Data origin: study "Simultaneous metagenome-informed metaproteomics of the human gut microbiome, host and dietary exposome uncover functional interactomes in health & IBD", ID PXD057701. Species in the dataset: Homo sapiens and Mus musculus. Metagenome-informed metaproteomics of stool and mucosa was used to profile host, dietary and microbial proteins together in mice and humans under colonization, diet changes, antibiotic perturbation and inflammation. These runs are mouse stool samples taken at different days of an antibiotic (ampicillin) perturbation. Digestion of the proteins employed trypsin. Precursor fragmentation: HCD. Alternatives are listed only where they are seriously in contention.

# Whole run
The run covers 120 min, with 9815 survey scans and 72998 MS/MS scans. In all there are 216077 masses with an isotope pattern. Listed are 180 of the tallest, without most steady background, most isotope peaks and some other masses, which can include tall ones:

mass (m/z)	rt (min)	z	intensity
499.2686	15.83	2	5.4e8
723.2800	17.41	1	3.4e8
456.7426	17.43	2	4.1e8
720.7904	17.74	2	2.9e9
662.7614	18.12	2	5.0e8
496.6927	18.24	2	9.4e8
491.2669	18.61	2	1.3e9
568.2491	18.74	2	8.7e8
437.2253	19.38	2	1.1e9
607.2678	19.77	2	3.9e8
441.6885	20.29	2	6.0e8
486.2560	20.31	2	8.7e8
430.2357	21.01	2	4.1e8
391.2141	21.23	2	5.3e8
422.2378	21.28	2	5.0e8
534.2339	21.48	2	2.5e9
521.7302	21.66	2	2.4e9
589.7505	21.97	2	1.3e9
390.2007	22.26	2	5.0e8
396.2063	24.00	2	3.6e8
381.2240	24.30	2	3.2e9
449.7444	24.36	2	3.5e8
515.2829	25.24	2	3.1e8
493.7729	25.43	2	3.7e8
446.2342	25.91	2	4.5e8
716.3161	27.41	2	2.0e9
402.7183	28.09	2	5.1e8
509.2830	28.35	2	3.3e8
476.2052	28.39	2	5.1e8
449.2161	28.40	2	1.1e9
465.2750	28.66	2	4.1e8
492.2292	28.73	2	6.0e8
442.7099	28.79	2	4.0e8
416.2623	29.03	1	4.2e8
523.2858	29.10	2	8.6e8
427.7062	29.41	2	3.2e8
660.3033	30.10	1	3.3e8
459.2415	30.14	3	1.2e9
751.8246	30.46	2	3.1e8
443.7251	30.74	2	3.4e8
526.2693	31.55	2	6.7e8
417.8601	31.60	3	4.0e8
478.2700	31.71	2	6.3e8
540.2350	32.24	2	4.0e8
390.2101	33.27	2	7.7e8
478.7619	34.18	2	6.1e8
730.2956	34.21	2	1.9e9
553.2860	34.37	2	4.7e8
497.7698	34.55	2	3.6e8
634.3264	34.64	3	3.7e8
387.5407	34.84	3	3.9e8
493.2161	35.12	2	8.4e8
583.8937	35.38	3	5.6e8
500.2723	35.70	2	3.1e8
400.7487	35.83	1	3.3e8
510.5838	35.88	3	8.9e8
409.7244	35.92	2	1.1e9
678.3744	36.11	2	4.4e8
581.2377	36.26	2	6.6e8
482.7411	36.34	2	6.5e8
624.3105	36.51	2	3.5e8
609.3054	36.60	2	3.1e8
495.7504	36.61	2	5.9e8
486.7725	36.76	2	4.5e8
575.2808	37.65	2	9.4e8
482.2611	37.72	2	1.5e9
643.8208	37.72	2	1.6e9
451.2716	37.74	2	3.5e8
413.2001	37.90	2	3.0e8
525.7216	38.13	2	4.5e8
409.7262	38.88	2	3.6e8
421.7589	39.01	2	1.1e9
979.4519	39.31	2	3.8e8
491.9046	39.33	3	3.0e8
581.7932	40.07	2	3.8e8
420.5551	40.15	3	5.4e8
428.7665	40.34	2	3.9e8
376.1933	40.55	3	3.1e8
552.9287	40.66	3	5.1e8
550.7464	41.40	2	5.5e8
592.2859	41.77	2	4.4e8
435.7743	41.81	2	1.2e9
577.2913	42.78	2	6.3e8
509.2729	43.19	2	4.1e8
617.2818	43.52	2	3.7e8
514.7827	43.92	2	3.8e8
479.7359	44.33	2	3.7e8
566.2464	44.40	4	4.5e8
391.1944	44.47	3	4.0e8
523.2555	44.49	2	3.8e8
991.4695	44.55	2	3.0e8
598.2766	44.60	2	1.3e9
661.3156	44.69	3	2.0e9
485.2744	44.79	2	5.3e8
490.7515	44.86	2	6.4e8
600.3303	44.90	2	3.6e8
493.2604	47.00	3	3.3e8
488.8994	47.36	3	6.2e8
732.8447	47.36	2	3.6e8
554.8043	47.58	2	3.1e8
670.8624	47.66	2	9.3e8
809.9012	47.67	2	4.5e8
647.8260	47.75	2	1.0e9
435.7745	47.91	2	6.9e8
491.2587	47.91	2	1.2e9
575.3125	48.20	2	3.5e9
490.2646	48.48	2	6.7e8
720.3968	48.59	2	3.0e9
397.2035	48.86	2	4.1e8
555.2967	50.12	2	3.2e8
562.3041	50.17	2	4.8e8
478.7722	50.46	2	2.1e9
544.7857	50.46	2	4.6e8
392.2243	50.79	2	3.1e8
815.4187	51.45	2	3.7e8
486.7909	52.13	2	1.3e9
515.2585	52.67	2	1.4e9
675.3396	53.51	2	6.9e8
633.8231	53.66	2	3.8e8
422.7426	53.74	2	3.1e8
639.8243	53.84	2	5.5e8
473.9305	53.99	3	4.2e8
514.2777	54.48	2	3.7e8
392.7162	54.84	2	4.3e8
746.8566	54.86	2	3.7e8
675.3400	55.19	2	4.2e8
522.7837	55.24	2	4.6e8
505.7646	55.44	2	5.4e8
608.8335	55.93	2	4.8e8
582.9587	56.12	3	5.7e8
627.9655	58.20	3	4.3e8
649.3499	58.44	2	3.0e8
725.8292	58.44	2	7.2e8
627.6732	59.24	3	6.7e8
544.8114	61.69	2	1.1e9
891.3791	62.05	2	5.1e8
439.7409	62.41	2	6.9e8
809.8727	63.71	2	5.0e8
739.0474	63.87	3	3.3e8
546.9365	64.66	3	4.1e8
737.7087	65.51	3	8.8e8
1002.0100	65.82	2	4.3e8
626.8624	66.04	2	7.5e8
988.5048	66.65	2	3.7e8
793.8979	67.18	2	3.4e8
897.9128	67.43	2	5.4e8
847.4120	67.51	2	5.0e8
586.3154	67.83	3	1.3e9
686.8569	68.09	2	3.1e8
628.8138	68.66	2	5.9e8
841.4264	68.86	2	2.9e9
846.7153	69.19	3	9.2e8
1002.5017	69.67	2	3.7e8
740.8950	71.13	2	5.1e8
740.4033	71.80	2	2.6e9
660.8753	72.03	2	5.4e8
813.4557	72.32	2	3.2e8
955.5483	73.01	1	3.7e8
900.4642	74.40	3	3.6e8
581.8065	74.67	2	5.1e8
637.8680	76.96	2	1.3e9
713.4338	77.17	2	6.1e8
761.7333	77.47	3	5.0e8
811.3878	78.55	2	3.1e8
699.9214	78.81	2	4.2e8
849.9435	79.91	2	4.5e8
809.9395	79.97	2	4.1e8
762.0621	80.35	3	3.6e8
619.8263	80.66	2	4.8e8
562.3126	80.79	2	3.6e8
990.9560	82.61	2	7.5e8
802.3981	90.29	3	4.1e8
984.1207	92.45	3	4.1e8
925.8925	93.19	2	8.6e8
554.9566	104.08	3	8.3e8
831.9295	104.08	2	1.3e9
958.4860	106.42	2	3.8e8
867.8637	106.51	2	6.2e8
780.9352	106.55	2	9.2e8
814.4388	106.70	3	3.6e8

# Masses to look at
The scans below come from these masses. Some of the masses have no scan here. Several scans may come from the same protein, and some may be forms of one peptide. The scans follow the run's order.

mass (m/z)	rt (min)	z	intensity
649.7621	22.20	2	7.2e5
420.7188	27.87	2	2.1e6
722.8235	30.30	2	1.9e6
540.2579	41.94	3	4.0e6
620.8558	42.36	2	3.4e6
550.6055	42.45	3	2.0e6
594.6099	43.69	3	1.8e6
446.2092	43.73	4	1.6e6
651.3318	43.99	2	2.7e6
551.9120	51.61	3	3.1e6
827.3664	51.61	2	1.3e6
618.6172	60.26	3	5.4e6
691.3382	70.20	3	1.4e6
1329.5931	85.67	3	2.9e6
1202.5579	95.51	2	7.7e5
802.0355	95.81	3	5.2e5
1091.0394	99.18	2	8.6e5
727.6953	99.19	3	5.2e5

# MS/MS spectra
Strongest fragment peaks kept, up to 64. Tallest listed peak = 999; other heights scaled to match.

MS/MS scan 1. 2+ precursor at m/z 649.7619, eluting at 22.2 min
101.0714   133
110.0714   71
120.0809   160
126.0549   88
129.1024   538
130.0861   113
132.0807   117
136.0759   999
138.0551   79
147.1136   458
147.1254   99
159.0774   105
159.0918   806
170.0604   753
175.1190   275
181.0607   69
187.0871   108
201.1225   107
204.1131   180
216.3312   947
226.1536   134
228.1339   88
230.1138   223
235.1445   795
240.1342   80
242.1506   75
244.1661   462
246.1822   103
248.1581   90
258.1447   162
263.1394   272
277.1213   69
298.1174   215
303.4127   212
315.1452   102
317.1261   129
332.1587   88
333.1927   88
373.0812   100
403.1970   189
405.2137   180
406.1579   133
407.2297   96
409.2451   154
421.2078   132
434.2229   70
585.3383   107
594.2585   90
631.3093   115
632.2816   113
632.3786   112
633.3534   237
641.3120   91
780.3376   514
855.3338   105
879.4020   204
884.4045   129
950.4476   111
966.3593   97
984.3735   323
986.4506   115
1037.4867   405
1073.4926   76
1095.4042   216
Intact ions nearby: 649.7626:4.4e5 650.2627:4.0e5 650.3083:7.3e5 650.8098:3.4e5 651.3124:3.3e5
Assignment: WQETC(+57.02)C(+57.02)DATK
Conf.: high, 99%
Other candidates: none
Fragment ions: {"147.1136": "y1+", "248.1581": "y2+", "434.2229": "y4+", "594.2585": "y5+", "855.3338": "y7+", "984.3735": "y8+", "315.1452": "b2+", "129.1024": "y1-H2O+", "130.0861": "y1-NH3+", "966.3593": "y8-H2O+", "1095.4042": "y9-NH3+", "298.1174": "b2-NH3+", "101.0714": "imm(Q)", "159.0918": "imm(W)"}

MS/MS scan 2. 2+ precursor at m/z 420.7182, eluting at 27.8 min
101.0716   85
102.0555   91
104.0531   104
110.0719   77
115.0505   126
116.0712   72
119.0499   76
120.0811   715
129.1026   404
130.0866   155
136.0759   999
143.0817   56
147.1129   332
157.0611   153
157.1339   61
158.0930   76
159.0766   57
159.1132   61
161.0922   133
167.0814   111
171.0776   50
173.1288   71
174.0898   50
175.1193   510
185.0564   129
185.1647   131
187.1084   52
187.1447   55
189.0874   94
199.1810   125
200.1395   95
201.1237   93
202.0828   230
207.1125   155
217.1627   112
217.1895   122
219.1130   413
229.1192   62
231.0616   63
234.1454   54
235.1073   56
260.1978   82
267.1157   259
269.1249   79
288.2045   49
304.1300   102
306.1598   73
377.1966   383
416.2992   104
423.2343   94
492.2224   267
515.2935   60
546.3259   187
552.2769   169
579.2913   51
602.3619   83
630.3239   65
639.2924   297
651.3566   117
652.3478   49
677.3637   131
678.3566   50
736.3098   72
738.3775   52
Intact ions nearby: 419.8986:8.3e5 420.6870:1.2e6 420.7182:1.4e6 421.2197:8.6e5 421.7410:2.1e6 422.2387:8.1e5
Assignment: YMNATLK
Conf.: medium, 75%
Other candidates: something unlisted, very low, 25%
Fragment ions: {"147.1129": "y1+", "260.1978": "y2+", "546.3259": "y5+", "677.3637": "y6+", "129.1026": "y1-H2O+", "130.0866": "y1-NH3+", "267.1157": "a2+", "104.0531": "imm(M)", "136.0759": "imm(Y)"}

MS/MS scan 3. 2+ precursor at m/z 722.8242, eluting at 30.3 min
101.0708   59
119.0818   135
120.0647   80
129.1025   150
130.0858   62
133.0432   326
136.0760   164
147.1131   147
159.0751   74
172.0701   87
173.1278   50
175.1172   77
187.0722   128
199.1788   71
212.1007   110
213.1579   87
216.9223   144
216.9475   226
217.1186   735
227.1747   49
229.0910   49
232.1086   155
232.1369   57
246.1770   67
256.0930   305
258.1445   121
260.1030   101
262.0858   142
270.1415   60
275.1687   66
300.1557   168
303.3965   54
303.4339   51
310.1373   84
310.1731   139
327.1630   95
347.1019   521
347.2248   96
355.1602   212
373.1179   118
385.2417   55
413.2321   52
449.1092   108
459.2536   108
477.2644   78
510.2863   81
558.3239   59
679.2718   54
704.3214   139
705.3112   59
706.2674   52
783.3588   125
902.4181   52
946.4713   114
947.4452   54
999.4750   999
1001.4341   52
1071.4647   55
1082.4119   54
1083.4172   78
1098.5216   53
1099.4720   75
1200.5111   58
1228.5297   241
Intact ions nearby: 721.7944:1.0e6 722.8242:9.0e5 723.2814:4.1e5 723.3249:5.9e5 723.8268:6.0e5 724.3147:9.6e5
Assignment: GEC(+57.02)VPGDREVEPT
Conf.: high, 99%
Other candidates: none
Fragment ions: {"120.0647": "y1+", "217.1186": "y2+", "902.4181": "y8+", "999.4750": "y9+", "1098.5216": "y10+", "187.0722": "b2+", "347.1019": "b3+", "1099.4720": "b10+", "1228.5297": "b11+", "159.0751": "a2+", "133.0432": "imm(C(cam))"}

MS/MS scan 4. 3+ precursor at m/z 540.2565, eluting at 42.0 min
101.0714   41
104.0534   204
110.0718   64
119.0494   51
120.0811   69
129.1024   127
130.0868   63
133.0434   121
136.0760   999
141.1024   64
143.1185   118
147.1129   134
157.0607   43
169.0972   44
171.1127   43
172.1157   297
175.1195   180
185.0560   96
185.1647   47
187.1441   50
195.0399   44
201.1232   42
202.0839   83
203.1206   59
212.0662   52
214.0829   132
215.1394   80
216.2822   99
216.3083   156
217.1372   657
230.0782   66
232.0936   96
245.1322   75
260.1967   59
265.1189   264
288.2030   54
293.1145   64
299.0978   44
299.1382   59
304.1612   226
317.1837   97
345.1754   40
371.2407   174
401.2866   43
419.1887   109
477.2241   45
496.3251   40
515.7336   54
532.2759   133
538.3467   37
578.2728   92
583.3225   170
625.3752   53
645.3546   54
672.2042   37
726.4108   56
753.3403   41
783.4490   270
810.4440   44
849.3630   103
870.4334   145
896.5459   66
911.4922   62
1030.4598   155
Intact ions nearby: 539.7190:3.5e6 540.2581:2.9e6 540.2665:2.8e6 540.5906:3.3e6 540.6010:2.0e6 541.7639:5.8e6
Assignment: MISSGIC(+57.02)GSDDHVLK
Conf.: high, 99%
Other candidates: none
Fragment ions: {"147.1129": "y1+", "260.1967": "y2+", "496.3251": "y4+", "870.4334": "y8+", "1030.4598": "y9+", "515.7336": "y9++", "245.1322": "b2+", "129.1024": "y1-H2O+", "130.0868": "y1-NH3+", "217.1372": "a2+", "214.0829": "internal-SSG-H2O", "232.0936": "internal-SSG", "345.1754": "internal-ISSG", "104.0534": "imm(M)", "110.0718": "imm(H)", "133.0434": "imm(C(cam))"}
Probably mixed in: APTNLPDPVR/2 at m/z 540.30, with b2+ 169.0972, y1+ 175.1195, y3+ 371.2407, y5+ 583.3225, y7+ 810.4440, y8+ 911.4922

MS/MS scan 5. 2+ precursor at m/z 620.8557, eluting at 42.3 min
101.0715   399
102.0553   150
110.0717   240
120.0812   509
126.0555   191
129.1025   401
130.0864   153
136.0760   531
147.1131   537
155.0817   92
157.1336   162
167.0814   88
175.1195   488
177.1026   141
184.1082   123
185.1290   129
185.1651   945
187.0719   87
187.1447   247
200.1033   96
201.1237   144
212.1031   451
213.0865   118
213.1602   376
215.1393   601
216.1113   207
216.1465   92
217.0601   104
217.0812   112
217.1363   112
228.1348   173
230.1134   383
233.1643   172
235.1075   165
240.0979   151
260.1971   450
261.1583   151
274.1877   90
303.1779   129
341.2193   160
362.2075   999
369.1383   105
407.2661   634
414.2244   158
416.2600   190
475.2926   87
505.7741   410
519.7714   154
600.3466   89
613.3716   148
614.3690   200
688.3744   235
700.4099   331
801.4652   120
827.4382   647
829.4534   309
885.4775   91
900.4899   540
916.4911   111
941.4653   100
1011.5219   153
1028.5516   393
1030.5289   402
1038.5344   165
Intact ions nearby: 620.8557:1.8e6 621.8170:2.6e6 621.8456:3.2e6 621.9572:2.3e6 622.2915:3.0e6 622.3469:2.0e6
Assignment: IVQAEGNILQR
Conf.: high, 99%
Other candidates: none
Fragment ions: {"175.1195": "y1+", "303.1779": "y2+", "416.2600": "y3+", "700.4099": "y6+", "829.4534": "y7+", "900.4899": "y8+", "1028.5516": "y9+", "213.1602": "b2+", "341.2193": "b3+", "1011.5219": "y9-NH3+", "505.7741": "y9-H2O++", "185.1651": "a2+", "101.0715": "imm(Q)", "102.0553": "imm(E)"}

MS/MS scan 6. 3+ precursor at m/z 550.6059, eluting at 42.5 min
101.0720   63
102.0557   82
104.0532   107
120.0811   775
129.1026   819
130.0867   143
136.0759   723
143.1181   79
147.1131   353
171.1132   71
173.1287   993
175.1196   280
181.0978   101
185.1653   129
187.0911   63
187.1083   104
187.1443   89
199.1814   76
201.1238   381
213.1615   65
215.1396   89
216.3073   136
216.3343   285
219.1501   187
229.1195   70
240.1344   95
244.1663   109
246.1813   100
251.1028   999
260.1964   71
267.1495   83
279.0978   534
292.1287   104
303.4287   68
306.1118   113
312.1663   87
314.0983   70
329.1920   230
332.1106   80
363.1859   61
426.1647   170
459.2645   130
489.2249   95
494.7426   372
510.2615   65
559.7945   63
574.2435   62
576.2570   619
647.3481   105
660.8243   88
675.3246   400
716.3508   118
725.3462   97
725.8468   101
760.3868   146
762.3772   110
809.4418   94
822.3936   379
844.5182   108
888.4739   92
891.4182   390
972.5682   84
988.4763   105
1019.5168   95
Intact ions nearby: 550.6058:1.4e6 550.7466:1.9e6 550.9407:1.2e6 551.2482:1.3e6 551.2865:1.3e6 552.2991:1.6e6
Assignment: SLESDVKEDTSGNLR
Conf.: high, 99%
Other candidates: none
Fragment ions: {"175.1196": "y1+", "459.2645": "y4+", "647.3481": "y6+", "762.3772": "y7+", "891.4182": "y8+", "1019.5168": "y9+", "510.2615": "y9++", "559.7945": "y10++", "660.8243": "y12++", "725.3462": "y13++", "201.1238": "b2+", "173.1287": "a2+", "314.0983": "internal-ESD-H2O", "332.1106": "internal-ESD", "102.0557": "imm(E)", "725.8468": "y13++ isotope"}

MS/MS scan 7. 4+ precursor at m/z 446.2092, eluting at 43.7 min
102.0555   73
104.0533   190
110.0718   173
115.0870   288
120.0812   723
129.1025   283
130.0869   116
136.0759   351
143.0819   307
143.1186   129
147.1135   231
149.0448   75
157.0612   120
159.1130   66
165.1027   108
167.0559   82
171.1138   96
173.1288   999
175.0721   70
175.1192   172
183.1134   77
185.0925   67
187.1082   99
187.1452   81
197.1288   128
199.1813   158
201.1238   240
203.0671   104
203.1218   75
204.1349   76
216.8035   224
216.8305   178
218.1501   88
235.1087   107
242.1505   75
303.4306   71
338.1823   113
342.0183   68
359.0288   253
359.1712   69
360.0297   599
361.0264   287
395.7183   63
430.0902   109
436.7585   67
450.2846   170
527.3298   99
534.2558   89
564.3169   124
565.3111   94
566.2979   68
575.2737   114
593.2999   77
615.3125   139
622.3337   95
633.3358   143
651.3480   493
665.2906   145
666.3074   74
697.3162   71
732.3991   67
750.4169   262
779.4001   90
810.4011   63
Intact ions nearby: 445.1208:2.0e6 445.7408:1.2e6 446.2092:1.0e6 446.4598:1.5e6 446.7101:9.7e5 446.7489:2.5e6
Assignment: SLSDMVHSDTSGDFRK
Conf.: fairly high, 90%
Other candidates: none
Fragment ions: {"147.1135": "y1+", "450.2846": "y3+", "565.3111": "y4+", "622.3337": "y5+", "575.2737": "y10++", "201.1238": "b2+", "129.1025": "y1-H2O+", "130.0869": "y1-NH3+", "183.1134": "b2-H2O+", "173.1288": "a2+", "104.0533": "imm(M)", "110.0718": "imm(H)", "120.0812": "imm(F)"}

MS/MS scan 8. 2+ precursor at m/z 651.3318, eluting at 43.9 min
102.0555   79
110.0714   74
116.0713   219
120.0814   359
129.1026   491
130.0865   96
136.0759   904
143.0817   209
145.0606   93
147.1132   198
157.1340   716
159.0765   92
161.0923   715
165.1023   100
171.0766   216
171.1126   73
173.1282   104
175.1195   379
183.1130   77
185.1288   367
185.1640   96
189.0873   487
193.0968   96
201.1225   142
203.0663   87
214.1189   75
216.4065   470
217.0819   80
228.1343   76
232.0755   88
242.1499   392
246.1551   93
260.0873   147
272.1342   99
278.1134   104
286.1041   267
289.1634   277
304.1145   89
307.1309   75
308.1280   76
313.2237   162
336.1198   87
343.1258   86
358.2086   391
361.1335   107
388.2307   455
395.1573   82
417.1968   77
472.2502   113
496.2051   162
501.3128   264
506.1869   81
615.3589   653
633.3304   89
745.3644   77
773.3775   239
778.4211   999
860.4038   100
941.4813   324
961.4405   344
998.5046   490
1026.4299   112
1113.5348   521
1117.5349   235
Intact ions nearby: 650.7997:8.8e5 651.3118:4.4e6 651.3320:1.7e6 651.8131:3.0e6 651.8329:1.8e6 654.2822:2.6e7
Assignment: ALGVTDC(+57.02)LNPNK
Conf.: high, 99%
Other candidates: none
Fragment ions: {"147.1132": "y1+", "358.2086": "y3+", "472.2502": "y4+", "745.3644": "y6+", "860.4038": "y7+", "961.4405": "y8+", "1117.5349": "y10+", "185.1288": "b2+", "242.1499": "b3+", "129.1026": "y1-H2O+", "130.0865": "y1-NH3+", "157.1340": "a2+"}

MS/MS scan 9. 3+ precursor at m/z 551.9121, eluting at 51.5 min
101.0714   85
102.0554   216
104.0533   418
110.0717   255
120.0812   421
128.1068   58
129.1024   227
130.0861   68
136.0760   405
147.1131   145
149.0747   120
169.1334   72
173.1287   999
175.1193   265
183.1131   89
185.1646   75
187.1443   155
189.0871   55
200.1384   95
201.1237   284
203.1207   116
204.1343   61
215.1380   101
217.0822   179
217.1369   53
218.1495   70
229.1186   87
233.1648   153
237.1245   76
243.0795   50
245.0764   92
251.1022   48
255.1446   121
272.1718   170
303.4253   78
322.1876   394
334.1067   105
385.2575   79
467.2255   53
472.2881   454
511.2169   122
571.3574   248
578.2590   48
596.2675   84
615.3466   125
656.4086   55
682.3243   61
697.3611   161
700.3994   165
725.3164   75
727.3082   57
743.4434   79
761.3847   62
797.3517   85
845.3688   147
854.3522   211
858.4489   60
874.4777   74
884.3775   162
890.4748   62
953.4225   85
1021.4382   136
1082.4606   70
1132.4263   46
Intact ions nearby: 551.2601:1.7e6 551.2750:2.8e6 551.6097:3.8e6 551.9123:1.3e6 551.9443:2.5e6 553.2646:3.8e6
Compared with scan 7, this peptide measures about 128.09 Da lighter. Shared peaks include that scan's b2+. Moved by the same mass, divided by the ion's charge: that scan's y3+ to 322.1876 (y2+ here), y10++ to 511.2169 (y9++ here).
Assignment: SLSDMVHSDTSGDFR
Conf.: high, 99%
Other candidates: none
Fragment ions: {"175.1193": "y1+", "322.1876": "y2+", "682.3243": "y6+", "797.3517": "y7+", "884.3775": "y8+", "1021.4382": "y9+", "511.2169": "y9++", "727.3082": "y13++", "201.1237": "b2+", "183.1131": "b2-H2O+", "173.1287": "a2+", "334.1067": "internal-SDM", "104.0533": "imm(M)", "110.0717": "imm(H)", "120.0812": "imm(F)"}

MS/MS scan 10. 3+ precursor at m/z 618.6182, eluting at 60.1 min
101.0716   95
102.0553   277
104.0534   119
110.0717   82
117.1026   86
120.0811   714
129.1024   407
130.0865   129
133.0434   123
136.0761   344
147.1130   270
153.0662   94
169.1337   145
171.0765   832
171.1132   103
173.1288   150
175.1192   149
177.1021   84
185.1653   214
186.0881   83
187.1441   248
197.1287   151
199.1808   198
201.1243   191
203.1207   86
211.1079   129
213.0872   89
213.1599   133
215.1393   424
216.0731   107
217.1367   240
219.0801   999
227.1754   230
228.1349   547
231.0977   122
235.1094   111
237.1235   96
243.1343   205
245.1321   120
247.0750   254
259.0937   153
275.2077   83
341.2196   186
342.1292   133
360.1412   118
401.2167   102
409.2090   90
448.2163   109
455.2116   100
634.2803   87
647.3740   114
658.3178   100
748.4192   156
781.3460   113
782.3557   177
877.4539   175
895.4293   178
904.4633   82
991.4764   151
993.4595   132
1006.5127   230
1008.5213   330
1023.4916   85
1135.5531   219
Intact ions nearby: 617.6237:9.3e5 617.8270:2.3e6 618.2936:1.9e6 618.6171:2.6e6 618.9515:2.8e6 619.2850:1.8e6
Assignment: DMEETIEEETSGDLKK
Conf.: high, 99%
Other candidates: none
Fragment ions: {"147.1130": "y1+", "275.2077": "y2+", "647.3740": "y6+", "748.4192": "y7+", "877.4539": "y8+", "1006.5127": "y9+", "1135.5531": "y10+", "247.0750": "b2+", "129.1024": "y1-H2O+", "130.0865": "y1-NH3+", "219.0801": "a2+", "342.1292": "internal-EET-H2O", "360.1412": "internal-EET", "102.0553": "imm(E)", "104.0534": "imm(M)"}

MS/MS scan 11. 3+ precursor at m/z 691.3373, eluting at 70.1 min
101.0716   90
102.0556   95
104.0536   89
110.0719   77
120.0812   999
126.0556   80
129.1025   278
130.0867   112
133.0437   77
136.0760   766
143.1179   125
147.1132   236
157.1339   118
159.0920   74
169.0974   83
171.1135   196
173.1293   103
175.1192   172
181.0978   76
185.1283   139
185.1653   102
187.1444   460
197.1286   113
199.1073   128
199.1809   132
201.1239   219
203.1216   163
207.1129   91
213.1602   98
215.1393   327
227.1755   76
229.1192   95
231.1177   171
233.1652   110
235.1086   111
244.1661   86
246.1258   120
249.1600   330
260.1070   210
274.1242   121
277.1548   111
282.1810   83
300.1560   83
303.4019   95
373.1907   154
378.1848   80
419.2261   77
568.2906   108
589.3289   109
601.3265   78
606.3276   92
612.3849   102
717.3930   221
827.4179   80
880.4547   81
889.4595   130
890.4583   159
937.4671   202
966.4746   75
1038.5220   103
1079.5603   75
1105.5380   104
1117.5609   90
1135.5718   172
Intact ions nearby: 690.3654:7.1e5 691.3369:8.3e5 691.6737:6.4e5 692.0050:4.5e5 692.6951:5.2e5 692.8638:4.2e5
Assignment: VC(+57.02)LISC(+57.02)GFPTGYGAAVNSAK
Conf.: high, 99%
Other candidates: none
Fragment ions: {"147.1132": "y1+", "419.2261": "y4+", "589.3289": "y6+", "717.3930": "y8+", "880.4547": "y9+", "937.4671": "y10+", "1038.5220": "y11+", "1135.5718": "y12+", "568.2906": "y12++", "260.1070": "b2+", "373.1907": "b3+", "129.1025": "y1-H2O+", "130.0867": "y1-NH3+", "201.1239": "y2-NH3+", "1117.5609": "y12-H2O+", "120.0812": "imm(F)", "133.0437": "imm(C(cam))", "136.0760": "imm(Y)"}

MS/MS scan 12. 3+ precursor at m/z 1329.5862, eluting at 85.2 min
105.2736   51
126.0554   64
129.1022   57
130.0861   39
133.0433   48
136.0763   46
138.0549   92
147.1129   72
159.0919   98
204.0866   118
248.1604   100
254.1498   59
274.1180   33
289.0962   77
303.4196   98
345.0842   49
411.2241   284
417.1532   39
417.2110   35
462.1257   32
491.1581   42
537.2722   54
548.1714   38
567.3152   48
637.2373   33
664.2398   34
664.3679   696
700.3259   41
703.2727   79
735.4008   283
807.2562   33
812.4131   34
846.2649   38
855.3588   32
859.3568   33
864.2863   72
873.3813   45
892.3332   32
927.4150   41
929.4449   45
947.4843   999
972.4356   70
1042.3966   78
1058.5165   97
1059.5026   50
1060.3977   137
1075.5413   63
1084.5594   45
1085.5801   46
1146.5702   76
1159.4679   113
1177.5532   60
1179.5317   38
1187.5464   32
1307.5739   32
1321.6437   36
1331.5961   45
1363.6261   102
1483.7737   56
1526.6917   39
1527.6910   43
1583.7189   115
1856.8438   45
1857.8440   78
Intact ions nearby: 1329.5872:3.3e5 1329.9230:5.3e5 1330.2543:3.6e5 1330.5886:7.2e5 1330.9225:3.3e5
Assignment: unassigned
Some peaks fit a peptide that may have been co-isolated: DSC(+57.02)QGDSGGPVVC(+57.02)NGELQGIVSWGYGC(+57.02)AQPDAPGVYTK/3 at m/z 1329.26, with y1+ 147.1129, y2+ 248.1604, y3+ 411.2241, b4+ 491.1581, y5+ 567.3152, y6+ 664.3679, y7+ 735.4008, b8+ 807.2562, y9+ 947.4843, b11+ 1060.3977, y10+ 1075.5413, b12+ 1159.4679, y13+ 1363.6261, y14+ 1526.6917, y15+ 1583.7189

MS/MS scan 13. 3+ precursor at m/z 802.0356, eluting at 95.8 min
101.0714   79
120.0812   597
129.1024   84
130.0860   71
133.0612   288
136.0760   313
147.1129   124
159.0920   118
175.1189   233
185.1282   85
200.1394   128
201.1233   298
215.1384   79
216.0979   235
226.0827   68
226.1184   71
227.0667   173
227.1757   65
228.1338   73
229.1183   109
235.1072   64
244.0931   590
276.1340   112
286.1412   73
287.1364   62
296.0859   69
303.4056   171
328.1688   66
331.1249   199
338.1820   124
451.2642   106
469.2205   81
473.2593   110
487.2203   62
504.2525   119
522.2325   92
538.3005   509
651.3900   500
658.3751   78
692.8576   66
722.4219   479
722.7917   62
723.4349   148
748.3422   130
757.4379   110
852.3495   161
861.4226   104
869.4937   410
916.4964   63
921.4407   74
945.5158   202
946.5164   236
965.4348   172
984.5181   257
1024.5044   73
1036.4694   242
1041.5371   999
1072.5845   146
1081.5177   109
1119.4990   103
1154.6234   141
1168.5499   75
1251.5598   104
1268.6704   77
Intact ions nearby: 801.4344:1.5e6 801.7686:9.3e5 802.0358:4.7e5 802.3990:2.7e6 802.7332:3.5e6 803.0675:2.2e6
Assignment: DIFQFIDNDQSGYLDEDELK
Conf.: fairly high, 90%
Other candidates: none
Fragment ions: {"147.1129": "y1+", "748.3422": "y6+", "861.4226": "y7+", "1024.5044": "y8+", "1081.5177": "y9+", "1168.5499": "y10+", "229.1183": "b2+", "504.2525": "b4+", "129.1024": "y1-H2O+", "130.0860": "y1-NH3+", "487.2203": "b4-NH3+", "201.1233": "a2+", "101.0714": "imm(Q)", "120.0812": "imm(F)", "136.0760": "imm(Y)"}
Probably mixed in: DQSPASHEIATNLGDFAISLYR/3 at m/z 802.40, with y1+ 175.1189, b2+ 244.0931, b3+ 331.1249, y4+ 538.3005, y5+ 651.3900, y6+ 722.4219, b8+ 852.3495, y7+ 869.4937, b9+ 965.4348, y8+ 984.5181, y10+ 1154.6234, y11+ 1268.6704

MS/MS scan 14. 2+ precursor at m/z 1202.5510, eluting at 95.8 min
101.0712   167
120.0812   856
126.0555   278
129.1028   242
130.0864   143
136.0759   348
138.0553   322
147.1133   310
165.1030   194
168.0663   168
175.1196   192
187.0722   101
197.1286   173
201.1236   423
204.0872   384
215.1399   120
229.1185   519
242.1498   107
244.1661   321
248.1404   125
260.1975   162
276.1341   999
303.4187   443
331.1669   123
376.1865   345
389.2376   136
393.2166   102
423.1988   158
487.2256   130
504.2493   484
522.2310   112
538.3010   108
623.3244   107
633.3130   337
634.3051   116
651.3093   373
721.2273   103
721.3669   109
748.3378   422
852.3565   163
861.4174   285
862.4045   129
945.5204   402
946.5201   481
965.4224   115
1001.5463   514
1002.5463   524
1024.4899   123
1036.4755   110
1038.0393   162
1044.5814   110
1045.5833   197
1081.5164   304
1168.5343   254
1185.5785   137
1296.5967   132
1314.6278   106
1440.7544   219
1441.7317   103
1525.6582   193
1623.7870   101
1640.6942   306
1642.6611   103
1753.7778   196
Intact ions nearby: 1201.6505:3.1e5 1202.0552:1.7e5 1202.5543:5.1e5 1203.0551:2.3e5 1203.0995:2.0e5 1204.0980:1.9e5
Same neutral mass as scan 13, in a different charge state and at about the same time. The peaks in common include scan 13's b2+, b4+, y1+, y6+, y7+, y8+, y9+ and y10+.
Assignment: DIFQFIDNDQSGYLDEDELK
Conf.: high, 99%
Other candidates: none
Fragment ions: {"147.1133": "y1+", "260.1975": "y2+", "389.2376": "y3+", "633.3130": "y5+", "748.3378": "y6+", "861.4174": "y7+", "1024.4899": "y8+", "1081.5164": "y9+", "1168.5343": "y10+", "1296.5967": "y11+", "1525.6582": "y13+", "1640.6942": "y14+", "1753.7778": "y15+", "229.1185": "b2+", "376.1865": "b3+", "504.2493": "b4+", "651.3093": "b5+", "129.1028": "y1-H2O+", "130.0864": "y1-NH3+", "487.2256": "b4-NH3+", "862.4045": "b7-NH3+", "201.1236": "a2+", "248.1404": "internal-FQ-CO", "276.1341": "internal-FQ", "101.0712": "imm(Q)", "120.0812": "imm(F)", "136.0759": "imm(Y)"}

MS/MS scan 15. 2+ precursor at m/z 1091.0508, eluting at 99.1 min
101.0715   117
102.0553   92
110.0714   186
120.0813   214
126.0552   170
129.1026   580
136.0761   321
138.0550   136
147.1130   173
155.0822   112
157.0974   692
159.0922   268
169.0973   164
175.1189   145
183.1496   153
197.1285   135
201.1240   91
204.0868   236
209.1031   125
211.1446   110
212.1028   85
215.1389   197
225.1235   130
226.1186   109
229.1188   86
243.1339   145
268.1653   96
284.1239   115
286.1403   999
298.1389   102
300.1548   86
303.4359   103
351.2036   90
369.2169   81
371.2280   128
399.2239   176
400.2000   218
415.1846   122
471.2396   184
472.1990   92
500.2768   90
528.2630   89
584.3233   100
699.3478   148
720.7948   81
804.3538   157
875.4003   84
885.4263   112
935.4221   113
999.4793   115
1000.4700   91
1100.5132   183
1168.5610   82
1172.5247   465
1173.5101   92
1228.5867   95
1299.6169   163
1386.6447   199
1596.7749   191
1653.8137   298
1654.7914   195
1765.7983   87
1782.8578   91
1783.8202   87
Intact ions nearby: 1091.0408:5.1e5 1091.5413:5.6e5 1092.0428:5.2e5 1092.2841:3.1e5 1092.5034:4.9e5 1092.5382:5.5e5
Assignment: GVEIEGPLSAQTNWDIAHMI
Conf.: fairly high, 90%
Other candidates: none
Fragment ions: {"400.2000": "y3+", "471.2396": "y4+", "584.3233": "y5+", "699.3478": "y6+", "885.4263": "y7+", "999.4793": "y8+", "1100.5132": "y9+", "1228.5867": "y10+", "1299.6169": "y11+", "1386.6447": "y12+", "1596.7749": "y14+", "1653.8137": "y15+", "1782.8578": "y16+", "157.0974": "b2+", "286.1403": "b3+", "399.2239": "b4+", "528.2630": "b5+", "1765.7983": "y16-NH3+", "129.1026": "a2+", "371.2280": "a4+", "155.0822": "internal-GP", "183.1496": "internal-PL-CO", "201.1240": "internal-LS", "209.1031": "internal-AH", "211.1446": "internal-PL", "215.1389": "internal-EI-CO", "225.1235": "internal-EI-H2O", "229.1188": "internal-VE", "243.1339": "internal-EI", "268.1653": "internal-GPL", "284.1239": "internal-EGP", "300.1548": "internal-IEG", "369.2169": "internal-PLSA", "101.0715": "imm(Q)", "102.0553": "imm(E)", "110.0714": "imm(H)", "159.0922": "imm(W)"}

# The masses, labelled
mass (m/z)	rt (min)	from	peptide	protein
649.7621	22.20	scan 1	WQETC(+57.02)C(+57.02)DATK	Baiap2l1
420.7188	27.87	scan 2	YMNATLK (uncertain)	Baiap2l1, if the peptide is right
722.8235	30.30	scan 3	GEC(+57.02)VPGDREVEPT	Ambp
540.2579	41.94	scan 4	MISSGIC(+57.02)GSDDHVLK	Adh6a
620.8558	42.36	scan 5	IVQAEGNILQR	Slc6a14
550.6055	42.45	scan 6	SLESDVKEDTSGNLR	Anxa13
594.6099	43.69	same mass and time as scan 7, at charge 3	SLSDMVHSDTSGDFRK	Anxa13
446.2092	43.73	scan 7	SLSDMVHSDTSGDFRK	Anxa13
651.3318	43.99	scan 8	ALGVTDC(+57.02)LNPNK	Adh6a
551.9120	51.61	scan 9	SLSDMVHSDTSGDFR	Anxa13
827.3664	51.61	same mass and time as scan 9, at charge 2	SLSDMVHSDTSGDFR	Anxa13
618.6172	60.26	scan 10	DMEETIEEETSGDLKK	Anxa13
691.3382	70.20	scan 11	VC(+57.02)LISC(+57.02)GFPTGYGAAVNSAK	Adh6a
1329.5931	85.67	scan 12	not assigned	-
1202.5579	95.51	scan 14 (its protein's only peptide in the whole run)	DIFQFIDNDQSGYLDEDELK	Ocm (rests on one peptide)
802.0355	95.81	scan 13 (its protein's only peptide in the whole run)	DIFQFIDNDQSGYLDEDELK	Ocm (rests on one peptide)
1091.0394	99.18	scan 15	GVEIEGPLSAQTNWDIAHMI	Psmb4
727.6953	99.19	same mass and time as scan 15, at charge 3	GVEIEGPLSAQTNWDIAHMI	Psmb4

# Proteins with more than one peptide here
- Scans 4, 8 and 11: 3 peptides of Alcohol dehydrogenase 6A (class V) (Adh6a, E9Q5Z6, Mus musculus). These scans cover residues 41-55, 170-189 and 235-246 of its 375 residues.
- Scans 6, 7, 9 and 10: 4 peptides of Annexin A13 (Anxa13, Q99JG3, Mus musculus). These scans cover residues 136-150, 220-235 and 295-310 of its 317 residues.